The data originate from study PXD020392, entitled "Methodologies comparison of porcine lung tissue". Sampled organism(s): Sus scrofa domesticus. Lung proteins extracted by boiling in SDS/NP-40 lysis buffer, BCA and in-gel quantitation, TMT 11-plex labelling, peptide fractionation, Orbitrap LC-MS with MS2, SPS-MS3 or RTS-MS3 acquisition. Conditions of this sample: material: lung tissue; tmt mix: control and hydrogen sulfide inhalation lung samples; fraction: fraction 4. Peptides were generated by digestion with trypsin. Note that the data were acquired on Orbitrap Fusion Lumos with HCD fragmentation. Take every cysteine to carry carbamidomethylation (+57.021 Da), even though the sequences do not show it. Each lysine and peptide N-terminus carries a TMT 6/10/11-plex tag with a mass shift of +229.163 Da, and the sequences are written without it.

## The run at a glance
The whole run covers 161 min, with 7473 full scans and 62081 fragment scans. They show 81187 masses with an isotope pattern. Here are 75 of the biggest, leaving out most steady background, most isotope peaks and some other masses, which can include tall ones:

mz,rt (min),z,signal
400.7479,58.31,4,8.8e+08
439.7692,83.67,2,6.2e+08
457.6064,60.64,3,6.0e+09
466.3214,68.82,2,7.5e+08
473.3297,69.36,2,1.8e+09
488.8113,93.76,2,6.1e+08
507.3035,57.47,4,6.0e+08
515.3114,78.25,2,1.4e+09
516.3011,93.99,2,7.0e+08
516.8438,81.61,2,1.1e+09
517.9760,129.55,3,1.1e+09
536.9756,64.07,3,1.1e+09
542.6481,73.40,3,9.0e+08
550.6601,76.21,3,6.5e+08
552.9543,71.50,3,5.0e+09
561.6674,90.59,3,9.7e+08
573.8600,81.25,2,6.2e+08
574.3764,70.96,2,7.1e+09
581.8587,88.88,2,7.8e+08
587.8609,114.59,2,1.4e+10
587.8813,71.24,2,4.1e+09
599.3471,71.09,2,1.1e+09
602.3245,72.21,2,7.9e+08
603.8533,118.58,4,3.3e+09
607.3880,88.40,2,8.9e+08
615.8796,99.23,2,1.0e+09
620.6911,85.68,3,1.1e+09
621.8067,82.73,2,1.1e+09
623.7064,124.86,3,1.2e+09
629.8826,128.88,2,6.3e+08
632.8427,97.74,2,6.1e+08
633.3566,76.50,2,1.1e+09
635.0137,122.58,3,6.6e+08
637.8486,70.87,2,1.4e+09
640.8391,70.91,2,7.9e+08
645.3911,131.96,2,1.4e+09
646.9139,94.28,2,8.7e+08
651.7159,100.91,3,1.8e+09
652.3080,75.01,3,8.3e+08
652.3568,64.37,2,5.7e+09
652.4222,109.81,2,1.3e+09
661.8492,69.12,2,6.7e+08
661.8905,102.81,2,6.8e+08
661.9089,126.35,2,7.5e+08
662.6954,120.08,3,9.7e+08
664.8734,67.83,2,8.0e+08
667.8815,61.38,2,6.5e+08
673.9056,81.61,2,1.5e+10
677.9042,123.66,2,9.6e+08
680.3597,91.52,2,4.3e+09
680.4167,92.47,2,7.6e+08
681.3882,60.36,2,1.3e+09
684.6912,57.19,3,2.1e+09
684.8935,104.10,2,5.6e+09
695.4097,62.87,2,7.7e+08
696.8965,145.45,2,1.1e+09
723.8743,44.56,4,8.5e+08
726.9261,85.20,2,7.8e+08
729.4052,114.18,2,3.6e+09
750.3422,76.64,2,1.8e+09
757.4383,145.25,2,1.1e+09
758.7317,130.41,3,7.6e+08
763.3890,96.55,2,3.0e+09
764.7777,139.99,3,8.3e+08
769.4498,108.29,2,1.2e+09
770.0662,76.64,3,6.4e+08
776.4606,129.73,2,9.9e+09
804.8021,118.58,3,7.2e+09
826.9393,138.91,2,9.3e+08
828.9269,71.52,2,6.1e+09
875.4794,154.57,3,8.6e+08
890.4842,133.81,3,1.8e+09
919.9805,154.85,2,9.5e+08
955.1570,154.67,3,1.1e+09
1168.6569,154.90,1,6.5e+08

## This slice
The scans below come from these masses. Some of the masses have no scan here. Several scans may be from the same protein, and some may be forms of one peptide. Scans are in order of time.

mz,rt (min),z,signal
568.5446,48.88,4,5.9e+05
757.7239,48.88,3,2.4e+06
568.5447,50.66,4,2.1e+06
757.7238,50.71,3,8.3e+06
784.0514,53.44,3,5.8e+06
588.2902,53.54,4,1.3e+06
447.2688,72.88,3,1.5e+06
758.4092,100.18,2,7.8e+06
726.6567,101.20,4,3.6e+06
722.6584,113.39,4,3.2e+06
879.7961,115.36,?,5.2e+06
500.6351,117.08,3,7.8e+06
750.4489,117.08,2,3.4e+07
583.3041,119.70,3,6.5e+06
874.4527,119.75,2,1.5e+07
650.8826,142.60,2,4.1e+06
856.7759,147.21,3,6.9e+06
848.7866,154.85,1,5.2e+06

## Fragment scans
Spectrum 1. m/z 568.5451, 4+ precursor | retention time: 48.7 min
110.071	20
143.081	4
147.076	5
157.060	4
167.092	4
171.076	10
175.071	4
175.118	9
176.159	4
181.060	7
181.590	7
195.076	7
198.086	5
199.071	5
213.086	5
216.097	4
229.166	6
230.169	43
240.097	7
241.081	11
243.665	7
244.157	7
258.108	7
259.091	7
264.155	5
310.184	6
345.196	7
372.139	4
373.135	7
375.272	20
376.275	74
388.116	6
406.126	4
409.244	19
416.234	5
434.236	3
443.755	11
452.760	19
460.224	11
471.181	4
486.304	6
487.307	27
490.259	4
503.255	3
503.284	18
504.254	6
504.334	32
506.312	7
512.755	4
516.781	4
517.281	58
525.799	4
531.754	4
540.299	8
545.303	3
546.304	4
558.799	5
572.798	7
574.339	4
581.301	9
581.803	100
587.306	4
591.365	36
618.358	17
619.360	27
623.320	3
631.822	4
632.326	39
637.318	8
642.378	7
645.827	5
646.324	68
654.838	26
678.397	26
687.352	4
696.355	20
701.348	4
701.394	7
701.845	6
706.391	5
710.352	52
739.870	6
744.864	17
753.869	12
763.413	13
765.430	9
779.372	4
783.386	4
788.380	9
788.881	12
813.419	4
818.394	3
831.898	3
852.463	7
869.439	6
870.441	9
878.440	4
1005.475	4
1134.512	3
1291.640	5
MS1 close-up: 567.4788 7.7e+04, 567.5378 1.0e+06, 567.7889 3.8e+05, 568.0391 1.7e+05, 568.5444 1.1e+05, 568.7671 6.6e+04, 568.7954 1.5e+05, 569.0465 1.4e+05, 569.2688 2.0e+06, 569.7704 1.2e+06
Best candidate: N(deam)DKSEEEQSSSSQK
Confidence: 99%
Fragment matches:
581.803 b6^2+
376.275 y1
646.324 b7^2+
517.281 b5^2+
710.352 b8^2+
230.169 whole tag
591.365 y3
504.334 y2
487.307 y2-NH3
678.397 y4
409.244 b3^2+
452.760 b4^2+
744.864 b9-H2O^2+
753.869 b9^2+
788.881 b10-H2O^2+ isotope
443.755 b4-H2O^2+
460.224 b2
241.081 EE-H2O internal
765.430 y5
788.380 b10-H2O^2+
637.318 b7-H2O^2+
244.157 y2-NH3^2+
240.097 EQ-H2O internal
852.463 y6
258.108 EQ internal
259.091 EE internal
345.196 b1
572.798 b6-H2O^2+
701.845 b8-NH3^2+
198.086 QS-H2O internal
1291.640 b7
147.076 SS-CO internal
157.060 SS-H2O internal
701.348 b8-H2O^2+
216.097 QS internal
574.339 y3-NH3
175.071 SS internal
831.898 b11-H2O^2+

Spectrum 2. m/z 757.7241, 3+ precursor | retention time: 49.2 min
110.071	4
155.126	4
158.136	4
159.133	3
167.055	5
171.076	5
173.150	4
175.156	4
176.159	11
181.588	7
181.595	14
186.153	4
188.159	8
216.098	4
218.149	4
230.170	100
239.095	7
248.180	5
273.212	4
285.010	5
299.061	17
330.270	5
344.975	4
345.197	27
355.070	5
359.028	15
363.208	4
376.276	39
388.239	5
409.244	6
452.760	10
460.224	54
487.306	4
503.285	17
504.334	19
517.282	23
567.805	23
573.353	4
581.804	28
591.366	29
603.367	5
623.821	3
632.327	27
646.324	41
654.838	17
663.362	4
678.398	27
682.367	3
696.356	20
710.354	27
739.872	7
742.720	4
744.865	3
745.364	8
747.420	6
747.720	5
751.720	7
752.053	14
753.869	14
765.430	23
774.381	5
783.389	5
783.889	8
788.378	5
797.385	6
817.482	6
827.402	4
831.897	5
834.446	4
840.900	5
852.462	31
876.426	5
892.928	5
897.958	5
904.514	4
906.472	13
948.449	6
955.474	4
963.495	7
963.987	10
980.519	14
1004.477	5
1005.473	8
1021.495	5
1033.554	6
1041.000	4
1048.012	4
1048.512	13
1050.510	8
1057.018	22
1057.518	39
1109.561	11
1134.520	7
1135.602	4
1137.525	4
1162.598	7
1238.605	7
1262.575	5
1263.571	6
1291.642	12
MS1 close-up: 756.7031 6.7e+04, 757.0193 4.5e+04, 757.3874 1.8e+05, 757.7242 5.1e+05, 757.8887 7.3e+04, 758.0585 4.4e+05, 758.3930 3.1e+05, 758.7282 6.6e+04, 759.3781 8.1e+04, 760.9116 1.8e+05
The same neutral mass as scan 1, at another charge and at about the same time. Shared peaks include that scan's b8^2+, b9^2+, y1, y2, y3, y4, y5 and y6.
Best candidate: N(deam)DKSEEEQSSSSQK
Confidence: 99%
Fragment matches:
230.170 whole tag
460.224 b2
646.324 b7^2+
376.276 y1
852.462 y6
591.366 y3
581.804 b6^2+
710.354 b8^2+
345.197 b1
678.398 y4
765.430 y5
517.282 b5^2+
504.334 y2
753.869 b9^2+
752.053 precursor-NH3^3+
980.519 y7
906.472 y12^2+
1291.642 b7
1109.561 y8
452.760 b4^2+
963.987 y13^2+
1162.598 b6
963.495 y7-NH3
751.720 precursor-H2O^3+
1238.605 y9
817.482 b3
948.449 b13^2+
747.420 y5-H2O
1033.554 b5
409.244 b3^2+
797.385 b10^2+
840.900 b11^2+
831.897 b11-H2O^2+
788.378 b10-H2O^2+
897.958 y12-NH3^2+
834.446 y6-H2O
904.514 b4
216.098 QS internal
487.306 y2-NH3
573.353 y3-H2O
955.474 y13-NH3^2+
744.865 b9-H2O^2+

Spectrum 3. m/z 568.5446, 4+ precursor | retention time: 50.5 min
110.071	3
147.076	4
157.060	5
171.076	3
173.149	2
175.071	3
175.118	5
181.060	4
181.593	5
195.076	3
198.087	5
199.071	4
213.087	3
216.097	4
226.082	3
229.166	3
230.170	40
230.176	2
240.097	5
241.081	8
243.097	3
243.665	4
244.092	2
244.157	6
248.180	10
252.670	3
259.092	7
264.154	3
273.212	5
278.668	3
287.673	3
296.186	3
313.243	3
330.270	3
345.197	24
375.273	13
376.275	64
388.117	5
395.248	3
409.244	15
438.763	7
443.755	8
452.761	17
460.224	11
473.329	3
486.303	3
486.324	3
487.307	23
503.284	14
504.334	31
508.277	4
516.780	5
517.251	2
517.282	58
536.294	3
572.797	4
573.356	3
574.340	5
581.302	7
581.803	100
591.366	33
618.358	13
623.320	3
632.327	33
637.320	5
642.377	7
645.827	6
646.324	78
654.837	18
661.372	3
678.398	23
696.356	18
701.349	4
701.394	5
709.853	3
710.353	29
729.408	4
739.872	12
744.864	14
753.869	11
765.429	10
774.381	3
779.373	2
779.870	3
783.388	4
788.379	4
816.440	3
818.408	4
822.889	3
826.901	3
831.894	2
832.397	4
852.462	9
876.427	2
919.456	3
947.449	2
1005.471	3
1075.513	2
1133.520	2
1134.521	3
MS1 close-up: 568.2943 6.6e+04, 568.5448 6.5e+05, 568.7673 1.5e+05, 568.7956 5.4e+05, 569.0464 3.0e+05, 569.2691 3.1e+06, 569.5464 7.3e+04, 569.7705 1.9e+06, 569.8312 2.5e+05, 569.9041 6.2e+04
The same neutral mass as scan 2, at another charge. Recurring here: that scan's b8^2+, b9^2+, y1, y2, y3, y4, y5 and y6.
Best candidate: N(deam)DKSEEEQSSSSQK
Confidence: 99%
Fragment matches:
581.803 b6^2+
646.324 b7^2+
376.275 y1
517.282 b5^2+
230.170 whole tag
591.366 y3
504.334 y2
710.353 b8^2+
345.197 b1
678.398 y4
487.307 y2-NH3
452.761 b4^2+
409.244 b3^2+
744.864 b9-H2O^2+
753.869 b9^2+
460.224 b2
765.429 y5
852.462 y6
241.081 EE-H2O internal
443.755 b4-H2O^2+
259.092 EE internal
244.157 y2-NH3^2+
157.060 SS-H2O internal
198.087 QS-H2O internal
637.320 b7-H2O^2+
574.340 y3-NH3
788.379 b10-H2O^2+
147.076 SS-CO internal
216.097 QS internal
508.277 b5-H2O^2+
832.397 b11-H2O^2+ isotope
701.349 b8-H2O^2+
572.797 b6-H2O^2+
252.670 y2^2+
661.372 y4-NH3
287.673 y3-NH3^2+
573.356 y3-H2O
486.324 y2-H2O
175.071 SS internal
296.186 y3^2+
831.894 b11-H2O^2+

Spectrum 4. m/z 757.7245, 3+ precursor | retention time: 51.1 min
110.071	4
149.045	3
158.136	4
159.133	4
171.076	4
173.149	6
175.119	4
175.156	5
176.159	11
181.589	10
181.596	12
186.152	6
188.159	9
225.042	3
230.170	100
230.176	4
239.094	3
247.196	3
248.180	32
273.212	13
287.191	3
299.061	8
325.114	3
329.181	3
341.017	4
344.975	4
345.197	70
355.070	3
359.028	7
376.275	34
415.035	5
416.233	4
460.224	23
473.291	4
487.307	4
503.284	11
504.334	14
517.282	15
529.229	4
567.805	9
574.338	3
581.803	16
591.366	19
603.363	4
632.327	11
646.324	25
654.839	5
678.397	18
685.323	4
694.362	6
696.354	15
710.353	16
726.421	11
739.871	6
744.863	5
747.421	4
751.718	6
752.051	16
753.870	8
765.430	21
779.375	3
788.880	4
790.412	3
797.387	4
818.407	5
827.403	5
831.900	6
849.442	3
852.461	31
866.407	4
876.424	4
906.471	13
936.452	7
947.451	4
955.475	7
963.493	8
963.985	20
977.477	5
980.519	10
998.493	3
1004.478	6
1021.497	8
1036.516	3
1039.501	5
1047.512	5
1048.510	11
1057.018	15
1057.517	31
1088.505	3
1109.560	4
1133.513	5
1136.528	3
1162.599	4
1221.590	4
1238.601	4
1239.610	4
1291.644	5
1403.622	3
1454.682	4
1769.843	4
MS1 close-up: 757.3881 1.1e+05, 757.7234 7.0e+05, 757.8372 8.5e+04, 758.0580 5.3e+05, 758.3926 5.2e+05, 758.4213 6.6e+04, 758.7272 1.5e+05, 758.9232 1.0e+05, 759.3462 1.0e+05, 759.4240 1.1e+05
Same neutral mass as scan 1, in a different charge state, but 2 min later. The peaks in common include that scan's b8^2+, b9^2+, y1, y2, y3, y4, y5 and y6.
Best candidate: N(deam)DKSEEEQSSSSQK
Confidence: 99%
Fragment matches:
230.170 whole tag
345.197 b1
376.275 y1
852.461 y6
646.324 b7^2+
460.224 b2
765.430 y5
963.985 y13^2+
591.366 y3
678.397 y4
581.803 b6^2+
752.051 precursor-NH3^3+
710.353 b8^2+
517.282 b5^2+
504.334 y2
906.471 y12^2+
980.519 y7
963.493 y7-NH3
753.870 b9^2+
955.475 y13-NH3^2+
751.718 precursor-H2O^3+
831.900 b11-H2O^2+
744.863 b9-H2O^2+
1291.644 b7
1162.599 b6
797.387 b10^2+
487.307 y2-NH3
1109.560 y8
473.291 DK internal
747.421 y5-H2O
1239.610 y9 isotope
1454.682 y11
1238.601 y9
574.338 y3-NH3

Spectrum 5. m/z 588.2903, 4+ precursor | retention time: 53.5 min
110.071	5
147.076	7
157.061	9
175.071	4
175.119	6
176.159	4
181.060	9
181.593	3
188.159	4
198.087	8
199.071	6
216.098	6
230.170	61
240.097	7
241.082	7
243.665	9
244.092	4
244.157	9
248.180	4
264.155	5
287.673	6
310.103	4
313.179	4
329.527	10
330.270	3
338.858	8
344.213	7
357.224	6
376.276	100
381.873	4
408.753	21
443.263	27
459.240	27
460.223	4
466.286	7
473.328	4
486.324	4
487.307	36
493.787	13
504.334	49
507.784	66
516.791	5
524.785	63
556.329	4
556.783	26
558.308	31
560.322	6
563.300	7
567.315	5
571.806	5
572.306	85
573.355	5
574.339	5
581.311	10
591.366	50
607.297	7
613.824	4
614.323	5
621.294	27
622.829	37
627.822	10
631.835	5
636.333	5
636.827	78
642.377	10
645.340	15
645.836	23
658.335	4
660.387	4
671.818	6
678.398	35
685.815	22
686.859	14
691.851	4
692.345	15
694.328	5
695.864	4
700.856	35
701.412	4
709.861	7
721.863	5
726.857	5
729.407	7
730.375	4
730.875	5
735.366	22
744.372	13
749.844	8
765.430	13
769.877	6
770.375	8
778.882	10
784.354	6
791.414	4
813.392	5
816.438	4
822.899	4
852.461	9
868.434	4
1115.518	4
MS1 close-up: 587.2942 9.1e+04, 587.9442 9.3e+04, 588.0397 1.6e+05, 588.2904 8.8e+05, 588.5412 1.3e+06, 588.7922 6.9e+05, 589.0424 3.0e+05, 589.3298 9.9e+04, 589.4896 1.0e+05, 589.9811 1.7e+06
Relative to scan 4, the neutral mass is about 78.98 Da heavier. Shared peaks include scan 4's y1, y2, y3, y4, y5 and y6. Moved by the same mass, divided by the ion's charge: that scan's b6^2+ to 621.294, b7^2+ to 685.815, b8^2+ to 749.844.
Best candidate: NDKS(ph)EEEQSSSSQK
Confidence: 99%
Fragment matches:
376.276 y1
572.306 b6-H3PO4^2+
636.827 b7-H3PO4^2+
507.784 b5-H3PO4^2+
230.170 whole tag
591.366 y3
504.334 y2
487.307 y2-NH3
700.856 b8-H3PO4^2+
678.398 y4
621.294 b6^2+
443.263 b4-H3PO4^2+
459.240 b2
685.815 b7^2+
408.753 b3^2+
765.430 y5
744.372 b9-H3PO4^2+
157.061 SS-H2O internal
852.461 y6
244.157 y2-NH3^2+
749.844 b8^2+
198.087 QS-H2O internal
147.076 SS-CO internal
344.213 b1
287.673 y3-NH3^2+
784.354 b9-H2O^2+
216.098 QS internal
574.339 y3-NH3
573.355 y3-H2O
175.071 SS internal
660.387 y4-H2O
486.324 y2-H2O

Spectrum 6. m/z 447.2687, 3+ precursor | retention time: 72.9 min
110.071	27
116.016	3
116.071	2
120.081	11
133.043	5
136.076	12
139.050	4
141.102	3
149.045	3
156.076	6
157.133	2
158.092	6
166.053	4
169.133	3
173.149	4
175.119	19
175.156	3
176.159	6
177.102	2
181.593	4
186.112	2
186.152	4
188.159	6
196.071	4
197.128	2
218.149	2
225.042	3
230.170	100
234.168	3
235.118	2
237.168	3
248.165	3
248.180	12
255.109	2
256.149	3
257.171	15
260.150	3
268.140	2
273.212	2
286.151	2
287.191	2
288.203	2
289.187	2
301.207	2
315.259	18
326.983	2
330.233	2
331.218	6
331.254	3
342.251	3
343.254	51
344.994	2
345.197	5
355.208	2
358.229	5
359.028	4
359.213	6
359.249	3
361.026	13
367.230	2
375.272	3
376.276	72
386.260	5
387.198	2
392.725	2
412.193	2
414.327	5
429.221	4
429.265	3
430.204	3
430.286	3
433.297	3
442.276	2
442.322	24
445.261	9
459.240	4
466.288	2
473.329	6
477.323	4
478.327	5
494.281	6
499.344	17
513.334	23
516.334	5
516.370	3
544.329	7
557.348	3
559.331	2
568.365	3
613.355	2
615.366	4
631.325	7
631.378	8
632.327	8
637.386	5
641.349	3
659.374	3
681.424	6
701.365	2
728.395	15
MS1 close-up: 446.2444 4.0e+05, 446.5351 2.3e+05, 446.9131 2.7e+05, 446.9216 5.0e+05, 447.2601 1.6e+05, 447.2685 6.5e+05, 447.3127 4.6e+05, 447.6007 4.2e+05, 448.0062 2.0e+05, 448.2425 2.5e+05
Best candidate: IVGCS(-h2o)VHK
Confidence: 90%
Fragment matches:
230.170 whole tag
376.276 y1
343.254 b1
110.071 immonium H
442.322 b2
513.334 y2
315.259 a1
499.344 b3
728.395 b5
257.171 y2^2+
631.378 a4
681.424 y4
133.043 immonium C(cam)
414.327 a2
659.374 b4
359.249 y1-NH3

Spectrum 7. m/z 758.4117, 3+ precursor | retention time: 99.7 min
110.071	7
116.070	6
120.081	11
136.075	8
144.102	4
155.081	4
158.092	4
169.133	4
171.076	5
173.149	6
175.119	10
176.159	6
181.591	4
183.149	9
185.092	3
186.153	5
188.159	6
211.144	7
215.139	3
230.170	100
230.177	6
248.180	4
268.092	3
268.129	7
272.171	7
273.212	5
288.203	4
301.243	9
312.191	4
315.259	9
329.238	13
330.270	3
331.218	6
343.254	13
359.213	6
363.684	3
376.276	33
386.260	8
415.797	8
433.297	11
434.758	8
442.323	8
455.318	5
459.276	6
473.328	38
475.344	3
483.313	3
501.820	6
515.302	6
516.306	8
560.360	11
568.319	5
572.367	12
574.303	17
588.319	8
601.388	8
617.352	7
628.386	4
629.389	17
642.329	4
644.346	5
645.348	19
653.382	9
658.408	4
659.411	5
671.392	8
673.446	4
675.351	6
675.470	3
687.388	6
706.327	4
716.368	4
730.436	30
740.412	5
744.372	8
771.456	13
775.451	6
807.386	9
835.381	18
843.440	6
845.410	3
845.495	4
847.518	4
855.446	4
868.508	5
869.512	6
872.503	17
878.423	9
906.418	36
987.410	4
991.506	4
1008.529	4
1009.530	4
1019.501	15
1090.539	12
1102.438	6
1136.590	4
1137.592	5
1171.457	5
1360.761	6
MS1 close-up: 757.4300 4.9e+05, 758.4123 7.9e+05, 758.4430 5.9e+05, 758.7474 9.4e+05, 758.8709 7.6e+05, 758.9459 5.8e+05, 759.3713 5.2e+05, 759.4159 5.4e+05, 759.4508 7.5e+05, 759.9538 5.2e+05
Best candidate: TQESCAIAPLTPSQSPK
Confidence: 99%
Fragment matches:
230.170 whole tag
473.328 y2
906.418 b6
376.276 y1
835.381 b5
872.503 y6
1019.501 b7
1090.539 b8
560.360 y3
807.386 a5
878.423 a6
588.319 b3
671.392 y4-NH3
272.171 y3-NH3^2+
675.351 b4
459.276 b2
775.451 y5
331.218 b1
455.318 y2-H2O
991.506 a7
312.191 PLT internal

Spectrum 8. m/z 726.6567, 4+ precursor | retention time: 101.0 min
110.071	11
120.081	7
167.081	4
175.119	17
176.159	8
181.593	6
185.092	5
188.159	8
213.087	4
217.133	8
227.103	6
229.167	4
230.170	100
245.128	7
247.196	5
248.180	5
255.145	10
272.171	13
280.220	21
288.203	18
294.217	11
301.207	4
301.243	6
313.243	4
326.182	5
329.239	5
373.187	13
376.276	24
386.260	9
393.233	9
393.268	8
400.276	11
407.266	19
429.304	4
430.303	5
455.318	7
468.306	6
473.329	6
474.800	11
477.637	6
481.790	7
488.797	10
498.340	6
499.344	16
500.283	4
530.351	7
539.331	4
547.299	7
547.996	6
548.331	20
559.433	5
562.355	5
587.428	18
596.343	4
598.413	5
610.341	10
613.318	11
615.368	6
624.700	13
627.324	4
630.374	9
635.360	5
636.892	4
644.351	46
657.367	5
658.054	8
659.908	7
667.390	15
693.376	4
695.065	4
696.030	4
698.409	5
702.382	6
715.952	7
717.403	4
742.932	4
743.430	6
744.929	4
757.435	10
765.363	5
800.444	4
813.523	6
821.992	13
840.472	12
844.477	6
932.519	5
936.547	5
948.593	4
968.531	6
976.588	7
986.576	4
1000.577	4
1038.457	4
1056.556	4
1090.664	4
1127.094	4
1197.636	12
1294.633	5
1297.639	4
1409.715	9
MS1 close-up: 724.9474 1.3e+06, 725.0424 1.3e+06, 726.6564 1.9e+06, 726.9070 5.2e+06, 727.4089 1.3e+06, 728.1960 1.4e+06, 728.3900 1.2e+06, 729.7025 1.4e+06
Best candidate: KPEYPKPDTQQM(ox)IPFQPR
Confidence: 99%
Fragment matches:
230.170 whole tag
644.351 y5
548.331 b8^3+
407.266 b3^2+
587.428 b1
175.119 y1
667.390 b11^3+
624.700 b10^3+
373.187 PFQ internal
821.992 b8^2+
272.171 y2
1197.636 y10-CH4SO
840.472 y7-CH4SO
294.217 b1^2+
488.797 b4^2+
255.145 y2-NH3
757.435 y6
1409.715 y12-CH4SO
715.952 b6^2+
120.081 immonium F
976.588 b4
547.299 y4
968.531 y8-CH4SO
844.477 PEYPK internal
477.637 b6^3+
813.523 b3
559.433 a1
936.547 b10^2+
948.593 a4
627.324 y5-NH3
1000.577 b11^2+

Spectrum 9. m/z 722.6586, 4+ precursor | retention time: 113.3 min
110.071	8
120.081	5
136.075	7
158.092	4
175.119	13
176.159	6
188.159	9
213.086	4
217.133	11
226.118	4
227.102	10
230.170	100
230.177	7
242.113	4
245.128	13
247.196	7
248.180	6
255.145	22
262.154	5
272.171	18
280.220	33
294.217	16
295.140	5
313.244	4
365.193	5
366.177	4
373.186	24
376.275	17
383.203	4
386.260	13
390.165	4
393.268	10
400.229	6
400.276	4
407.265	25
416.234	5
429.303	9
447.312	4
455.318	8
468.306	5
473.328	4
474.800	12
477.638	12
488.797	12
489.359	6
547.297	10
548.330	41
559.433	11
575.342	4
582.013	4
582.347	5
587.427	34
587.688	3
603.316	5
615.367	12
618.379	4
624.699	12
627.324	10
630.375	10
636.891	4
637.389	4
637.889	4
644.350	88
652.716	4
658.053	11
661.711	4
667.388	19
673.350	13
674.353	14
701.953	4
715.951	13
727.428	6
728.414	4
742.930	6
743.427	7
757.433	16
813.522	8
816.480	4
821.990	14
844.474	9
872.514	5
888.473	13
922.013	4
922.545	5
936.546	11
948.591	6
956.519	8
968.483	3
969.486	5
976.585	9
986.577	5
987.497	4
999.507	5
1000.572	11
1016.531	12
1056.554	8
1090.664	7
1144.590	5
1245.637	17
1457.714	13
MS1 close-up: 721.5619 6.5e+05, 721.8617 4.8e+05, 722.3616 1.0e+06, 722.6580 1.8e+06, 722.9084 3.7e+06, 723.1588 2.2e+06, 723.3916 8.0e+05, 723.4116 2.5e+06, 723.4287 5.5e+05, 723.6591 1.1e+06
Against scan 8, the neutral mass is about 15.99 Da lighter. Recurring here: scan 8's b10^3+, b11^2+, b11^3+, y1, y2, y4, y5 and y6.
Best candidate: KPEYPKPDTQQMIPFQPR
Confidence: 99%
Fragment matches:
230.170 whole tag
644.350 y5
548.330 b8^3+
587.427 b1
407.265 b3^2+
373.186 QMI internal
255.145 y2-NH3
667.388 b11^3+
272.171 y2
1245.637 y10
294.217 b1^2+
757.433 y6
821.990 b8^2+
175.119 y1
715.951 b6^2+
888.473 y7
1457.714 y12
245.128 PF internal
624.699 b10^3+
488.797 b4^2+
477.638 b6^3+
1016.531 y8
217.133 PF-CO internal
1000.572 b11^2+
559.433 a1
936.546 b10^2+
547.297 y4
627.324 y5-NH3
227.102 PE internal
844.474 PEYPK internal
976.585 b4
455.318 PK internal
813.522 b3
956.519 y14^2+
136.075 immonium Y
948.591 a4
400.229 y3
999.507 y8-NH3
582.347 b9^3+ isotope
872.514 b9^2+
1144.590 y9
120.081 immonium F
213.086 PD internal
158.092 y1-NH3
618.379 YPK internal
390.165 PEY internal
582.013 b9^3+
383.203 y3-NH3
226.118 QP internal

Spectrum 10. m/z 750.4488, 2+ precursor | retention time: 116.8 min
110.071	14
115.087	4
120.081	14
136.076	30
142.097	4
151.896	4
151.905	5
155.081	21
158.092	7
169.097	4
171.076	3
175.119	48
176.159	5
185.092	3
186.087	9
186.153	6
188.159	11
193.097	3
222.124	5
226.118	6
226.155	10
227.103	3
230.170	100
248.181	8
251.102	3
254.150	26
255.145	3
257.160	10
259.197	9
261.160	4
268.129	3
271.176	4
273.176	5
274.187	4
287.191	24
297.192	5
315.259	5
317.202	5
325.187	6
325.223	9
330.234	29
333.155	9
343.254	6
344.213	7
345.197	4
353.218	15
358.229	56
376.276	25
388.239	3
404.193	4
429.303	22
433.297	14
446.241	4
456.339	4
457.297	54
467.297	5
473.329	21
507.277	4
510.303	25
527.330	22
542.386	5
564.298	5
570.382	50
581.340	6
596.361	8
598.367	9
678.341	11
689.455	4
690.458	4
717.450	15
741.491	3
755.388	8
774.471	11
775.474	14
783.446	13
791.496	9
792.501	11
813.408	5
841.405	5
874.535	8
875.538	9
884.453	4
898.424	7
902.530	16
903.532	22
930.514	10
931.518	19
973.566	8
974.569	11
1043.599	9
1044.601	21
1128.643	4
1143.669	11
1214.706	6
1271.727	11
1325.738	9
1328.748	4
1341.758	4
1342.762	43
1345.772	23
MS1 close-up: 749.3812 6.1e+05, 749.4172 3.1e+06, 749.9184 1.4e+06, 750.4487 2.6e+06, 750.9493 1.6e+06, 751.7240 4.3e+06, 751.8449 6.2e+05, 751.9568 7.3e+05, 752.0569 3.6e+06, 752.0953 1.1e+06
Best candidate: GAVLFGQAPGVVR
Confidence: 99%
Fragment matches:
230.170 whole tag
358.229 b2
457.297 b3
570.382 b4
175.119 y1
330.234 a2
254.150 PGV internal
510.303 y5-NH3
287.191 b1
429.303 a3
527.330 y5
902.530 b7
717.450 b5
353.218 PGVV internal
120.081 immonium F
783.446 y8
774.471 b6
257.160 y2-NH3
930.514 y9
333.155 FGQ internal
1043.599 y10
598.367 y6
259.197 a1
875.538 a7 isotope
973.566 b8
874.535 a7
158.092 y1-NH3
226.118 APG internal
581.340 y6-NH3
325.187 APGV internal
542.386 a4
274.187 y2
689.455 a5
446.241 LFGQ internal
404.193 FGQA internal

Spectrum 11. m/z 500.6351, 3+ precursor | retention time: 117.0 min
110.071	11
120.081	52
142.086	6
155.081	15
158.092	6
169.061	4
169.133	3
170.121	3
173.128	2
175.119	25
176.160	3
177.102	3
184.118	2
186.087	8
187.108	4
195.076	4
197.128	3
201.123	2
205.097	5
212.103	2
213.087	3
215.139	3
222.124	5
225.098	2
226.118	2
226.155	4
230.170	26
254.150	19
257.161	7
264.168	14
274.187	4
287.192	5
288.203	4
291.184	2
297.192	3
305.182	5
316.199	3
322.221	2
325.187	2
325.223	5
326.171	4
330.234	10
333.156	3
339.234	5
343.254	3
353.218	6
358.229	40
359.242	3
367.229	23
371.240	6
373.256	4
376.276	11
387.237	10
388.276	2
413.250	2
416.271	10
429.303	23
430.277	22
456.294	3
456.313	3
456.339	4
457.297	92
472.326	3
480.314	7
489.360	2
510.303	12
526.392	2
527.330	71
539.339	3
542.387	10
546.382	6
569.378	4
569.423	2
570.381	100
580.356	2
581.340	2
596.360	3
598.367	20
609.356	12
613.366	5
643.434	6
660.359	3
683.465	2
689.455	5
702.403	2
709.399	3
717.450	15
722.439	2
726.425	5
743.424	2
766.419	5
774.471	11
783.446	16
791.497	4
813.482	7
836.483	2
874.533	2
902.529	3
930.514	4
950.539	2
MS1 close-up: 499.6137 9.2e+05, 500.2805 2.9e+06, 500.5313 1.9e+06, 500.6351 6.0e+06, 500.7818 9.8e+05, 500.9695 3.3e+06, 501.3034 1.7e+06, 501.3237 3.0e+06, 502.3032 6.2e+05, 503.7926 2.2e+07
The same neutral mass as scan 10, at another charge and at about the same time. Shared peaks include that scan's b6, b7, y1, y2, y5, y6, y8 and y9.
Best candidate: GAVLFGQAPGVVR
Confidence: 99%
Fragment matches:
570.381 b4
457.297 b3
527.330 y5
120.081 immonium F
358.229 b2
230.170 whole tag
175.119 y1
429.303 a3
430.277 y4
598.367 y6
254.150 PGV internal
783.446 y8
155.081 PG internal
717.450 b5
264.168 y5^2+
510.303 y5-NH3
774.471 b6
542.387 a4
330.234 a2
186.087 GQ internal
257.161 y2-NH3
353.218 PGVV internal
158.092 y1-NH3
766.419 y8-NH3
205.097 FG internal
689.455 a5
287.192 b1
726.425 y7
274.187 y2
930.514 y9
373.256 y3
709.399 y7-NH3
333.156 FGQ internal
902.529 b7
177.102 FG-CO internal
325.187 APGV internal
581.340 y6-NH3
413.250 y4-NH3
874.533 a7
226.118 APG internal

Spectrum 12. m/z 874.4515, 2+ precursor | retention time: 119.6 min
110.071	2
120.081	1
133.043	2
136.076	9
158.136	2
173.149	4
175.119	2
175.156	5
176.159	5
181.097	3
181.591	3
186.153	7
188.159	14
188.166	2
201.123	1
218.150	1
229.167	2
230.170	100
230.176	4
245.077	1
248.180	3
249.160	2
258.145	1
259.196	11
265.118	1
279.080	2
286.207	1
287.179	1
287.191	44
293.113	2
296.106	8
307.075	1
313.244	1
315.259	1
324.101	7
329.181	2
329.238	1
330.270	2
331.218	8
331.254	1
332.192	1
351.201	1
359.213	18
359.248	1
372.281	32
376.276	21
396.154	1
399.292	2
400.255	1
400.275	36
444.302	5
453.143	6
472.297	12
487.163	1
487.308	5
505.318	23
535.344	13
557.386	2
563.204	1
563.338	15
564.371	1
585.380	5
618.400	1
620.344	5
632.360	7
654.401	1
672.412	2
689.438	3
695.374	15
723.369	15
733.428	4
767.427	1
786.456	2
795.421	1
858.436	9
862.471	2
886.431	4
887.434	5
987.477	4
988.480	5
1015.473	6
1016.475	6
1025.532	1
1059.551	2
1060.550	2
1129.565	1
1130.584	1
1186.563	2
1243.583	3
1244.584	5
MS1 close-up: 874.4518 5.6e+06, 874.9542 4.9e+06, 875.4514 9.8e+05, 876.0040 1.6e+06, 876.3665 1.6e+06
Best candidate: GLYCYELDEK
Confidence: 99%
Fragment matches:
230.170 whole tag
287.191 b1
400.275 b2
372.281 a2
505.318 y2
376.276 y1
563.338 b3
723.369 b4
695.374 a4
535.344 a3
259.196 a1
858.436 a5
136.076 immonium Y
296.106 YC-CO internal
324.101 YC internal
1016.475 b6 isotope
1015.473 b6
453.143 CYE internal
620.344 y3
988.480 a6 isotope
487.308 y2-H2O
1244.584 b8 isotope
733.428 y4
886.431 b5
987.477 a6
1243.583 b8
862.471 y5
293.113 YE internal
133.043 immonium C(cam)
487.163 YCY internal
265.118 YE-CO internal
1025.532 y6
359.248 y1-NH3
245.077 DE internal

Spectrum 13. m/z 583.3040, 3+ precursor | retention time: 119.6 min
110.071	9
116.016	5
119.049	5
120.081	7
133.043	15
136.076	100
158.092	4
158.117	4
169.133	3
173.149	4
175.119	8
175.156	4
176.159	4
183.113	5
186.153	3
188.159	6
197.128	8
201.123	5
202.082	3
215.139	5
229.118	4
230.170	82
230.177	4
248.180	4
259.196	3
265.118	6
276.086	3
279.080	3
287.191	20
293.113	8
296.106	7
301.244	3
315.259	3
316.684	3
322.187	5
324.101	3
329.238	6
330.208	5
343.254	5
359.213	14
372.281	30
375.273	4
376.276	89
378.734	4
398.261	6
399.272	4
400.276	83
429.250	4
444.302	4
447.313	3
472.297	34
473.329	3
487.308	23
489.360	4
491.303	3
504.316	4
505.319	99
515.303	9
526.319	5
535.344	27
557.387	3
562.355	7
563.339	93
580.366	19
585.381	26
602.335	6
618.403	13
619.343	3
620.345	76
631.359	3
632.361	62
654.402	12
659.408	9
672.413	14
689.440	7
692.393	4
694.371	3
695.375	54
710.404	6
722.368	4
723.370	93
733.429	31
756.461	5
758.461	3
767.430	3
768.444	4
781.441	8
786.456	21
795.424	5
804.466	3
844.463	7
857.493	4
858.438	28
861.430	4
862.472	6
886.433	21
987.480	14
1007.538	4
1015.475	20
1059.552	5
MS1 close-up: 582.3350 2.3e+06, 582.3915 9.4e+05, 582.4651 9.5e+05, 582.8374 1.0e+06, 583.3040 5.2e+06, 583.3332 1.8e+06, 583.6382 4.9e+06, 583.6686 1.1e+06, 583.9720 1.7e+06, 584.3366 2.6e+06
The same neutral mass as scan 12, at another charge and at about the same time. The peaks in common include that scan's b4, b5, b6, y1, y2, y3, y4 and y5.
Best candidate: GLYCYELDEK
Confidence: 99%
Fragment matches:
136.076 immonium Y
505.319 y2
563.339 b3
723.370 b4
376.276 y1
400.276 b2
230.170 whole tag
620.345 y3
695.375 a4
733.429 y4
372.281 a2
858.438 a5
535.344 a3
487.308 y2-H2O
886.433 b5
1015.475 b6
287.191 b1
133.043 immonium C(cam)
987.480 a6
293.113 YE internal
844.463 y5-H2O
296.106 YC-CO internal
602.335 y3-H2O
862.472 y5
265.118 YE-CO internal
201.123 LD-CO internal
229.118 LD internal
259.196 a1
324.101 YC internal

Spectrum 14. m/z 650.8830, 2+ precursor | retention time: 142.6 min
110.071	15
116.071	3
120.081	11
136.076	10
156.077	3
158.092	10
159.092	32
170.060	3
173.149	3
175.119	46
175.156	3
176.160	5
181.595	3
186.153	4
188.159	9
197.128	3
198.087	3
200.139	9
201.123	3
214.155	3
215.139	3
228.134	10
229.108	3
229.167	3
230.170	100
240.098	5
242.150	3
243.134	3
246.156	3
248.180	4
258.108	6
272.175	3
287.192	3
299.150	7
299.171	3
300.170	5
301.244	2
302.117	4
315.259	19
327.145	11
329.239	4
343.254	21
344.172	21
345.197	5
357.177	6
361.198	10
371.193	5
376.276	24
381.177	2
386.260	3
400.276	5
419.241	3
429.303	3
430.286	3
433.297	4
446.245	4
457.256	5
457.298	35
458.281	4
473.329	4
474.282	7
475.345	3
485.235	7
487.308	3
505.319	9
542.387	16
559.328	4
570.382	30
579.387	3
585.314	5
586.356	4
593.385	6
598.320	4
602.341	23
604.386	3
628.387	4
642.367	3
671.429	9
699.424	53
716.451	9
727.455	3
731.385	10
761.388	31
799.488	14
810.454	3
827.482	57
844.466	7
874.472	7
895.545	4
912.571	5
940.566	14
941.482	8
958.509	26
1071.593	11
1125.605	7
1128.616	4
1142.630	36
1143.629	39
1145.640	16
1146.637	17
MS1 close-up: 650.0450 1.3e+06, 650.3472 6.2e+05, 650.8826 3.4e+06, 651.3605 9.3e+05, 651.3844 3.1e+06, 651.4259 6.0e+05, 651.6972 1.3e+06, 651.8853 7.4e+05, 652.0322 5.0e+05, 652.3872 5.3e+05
Best candidate: INIEQLWR
Confidence: 99%
Fragment matches:
230.170 whole tag
827.482 b5
699.424 b4
175.119 y1
457.298 b2
159.092 immonium W
570.382 b3
958.509 y7
602.341 y4
344.172 y2-NH3
343.254 b1
315.259 a1
542.387 a3
799.488 a5
940.566 b6
228.134 NI internal
731.385 y5
361.198 y2
158.092 y1-NH3
671.429 a4
200.139 NI-CO internal
941.482 y7-NH3
844.466 y6
485.235 NIEQ internal
474.282 y3
357.177 NIE internal
258.108 EQ internal
371.193 IEQ internal
240.098 EQ-H2O internal
300.170 LW internal
912.571 a6
457.256 y3-NH3
585.314 y4-NH3
429.303 a2
642.367 precursor-NH3^2+
272.175 LW-CO internal
215.139 IE-CO internal
242.150 QL internal
214.155 QL-CO internal
810.454 b5-NH3
243.134 IE internal

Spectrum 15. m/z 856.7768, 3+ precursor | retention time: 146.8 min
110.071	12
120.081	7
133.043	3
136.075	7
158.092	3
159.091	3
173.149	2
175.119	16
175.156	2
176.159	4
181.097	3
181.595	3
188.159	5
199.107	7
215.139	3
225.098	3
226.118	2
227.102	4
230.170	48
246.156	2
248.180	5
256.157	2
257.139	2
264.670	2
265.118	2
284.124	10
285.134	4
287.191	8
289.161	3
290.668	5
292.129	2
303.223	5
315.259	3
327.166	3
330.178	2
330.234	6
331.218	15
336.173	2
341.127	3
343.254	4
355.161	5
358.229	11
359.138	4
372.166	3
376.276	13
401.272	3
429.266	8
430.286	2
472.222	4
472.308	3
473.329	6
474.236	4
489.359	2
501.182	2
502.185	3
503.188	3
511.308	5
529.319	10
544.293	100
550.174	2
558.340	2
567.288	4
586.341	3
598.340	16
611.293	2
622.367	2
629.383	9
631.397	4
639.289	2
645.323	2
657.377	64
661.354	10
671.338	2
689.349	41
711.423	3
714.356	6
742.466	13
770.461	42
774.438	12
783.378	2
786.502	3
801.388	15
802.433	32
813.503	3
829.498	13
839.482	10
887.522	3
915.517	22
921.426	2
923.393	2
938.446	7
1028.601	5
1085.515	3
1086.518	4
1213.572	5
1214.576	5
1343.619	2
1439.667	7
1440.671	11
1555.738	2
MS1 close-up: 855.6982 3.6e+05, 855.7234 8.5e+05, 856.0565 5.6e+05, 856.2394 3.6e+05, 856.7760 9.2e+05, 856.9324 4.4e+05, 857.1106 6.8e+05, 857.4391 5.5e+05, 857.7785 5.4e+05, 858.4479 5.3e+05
Best candidate: TPTCLLLTPEGAFHSFGYTAR
Confidence: 99%
Fragment matches:
230.170 whole tag
689.349 b4
802.433 b5
915.517 b6
175.119 y1
801.388 y7
331.218 b1
110.071 immonium H
774.438 a5
1440.671 y13 isotope
661.354 a4
529.319 b3
284.124 PEG internal
1439.667 y13
136.075 immonium Y
938.446 y8
120.081 immonium F
714.356 y6
1214.576 y11 isotope
511.308 b3-H2O
303.223 a1
355.161 PEGA internal
1213.572 y11
1028.601 b7
567.288 y5
359.138 PTC internal
1086.518 y9 isotope
472.222 PTCL internal
133.043 immonium C(cam)
1085.515 y9
341.127 PTC-H2O internal
158.092 y1-NH3
887.522 a6
372.166 FHS internal
639.289 PEGAFH internal
921.426 y8-NH3
671.338 b4-H2O
292.129 SFG internal
783.378 y7-H2O
246.156 y2
330.178 y3-NH3

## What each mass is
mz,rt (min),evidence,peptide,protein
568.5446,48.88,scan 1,N(deam)DKSEEEQSSSSQK,HNRNPC
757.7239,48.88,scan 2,N(deam)DKSEEEQSSSSQK,HNRNPC
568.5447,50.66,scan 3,N(deam)DKSEEEQSSSSQK,HNRNPC
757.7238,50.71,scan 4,N(deam)DKSEEEQSSSSQK,HNRNPC
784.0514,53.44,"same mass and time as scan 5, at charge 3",NDKS(ph)EEEQSSSSQK,HNRNPC
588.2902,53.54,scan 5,NDKS(ph)EEEQSSSSQK,HNRNPC
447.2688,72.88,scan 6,IVGCS(-h2o)VHK,HNRNPC
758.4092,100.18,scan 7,TQESCAIAPLTPSQSPK,HSPA12B
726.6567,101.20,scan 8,KPEYPKPDTQQM(ox)IPFQPR,Cleavage stimulation factor subunit 3 (A0A4X1ST94)
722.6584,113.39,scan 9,KPEYPKPDTQQMIPFQPR,Cleavage stimulation factor subunit 3 (A0A4X1ST94)
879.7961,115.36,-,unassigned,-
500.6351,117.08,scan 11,GAVLFGQAPGVVR,HSPA12B
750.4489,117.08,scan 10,GAVLFGQAPGVVR,HSPA12B
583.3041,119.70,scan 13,GLYCYELDEK,VTN
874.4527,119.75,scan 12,GLYCYELDEK,VTN
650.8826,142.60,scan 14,INIEQLWR,Cleavage stimulation factor subunit 3 (A0A4X1ST94)
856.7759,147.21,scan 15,TPTCLLLTPEGAFHSFGYTAR,HSPA12B
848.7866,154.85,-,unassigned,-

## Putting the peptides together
- Scans 1, 2, 3, 4, 5 and 6: 2 peptides of Heterogeneous nuclear ribonucleoprotein C (HNRNPC, A0A4X1UYH7). These scans cover residues 43-50 and 218-231 of its 317 residues.
- Scans 7, 10, 11 and 15: 3 peptides of Heat shock protein family A (Hsp70) member 12B (HSPA12B, A0A8D2CCV7). These scans cover residues 47-63, 118-138 and 538-550 of its 703 residues.
- Scans 8, 9 and 14: 2 peptides of Cleavage stimulation factor subunit 3 (A0A4X1ST94). These scans cover residues 197-204 and 594-611 of its 733 residues.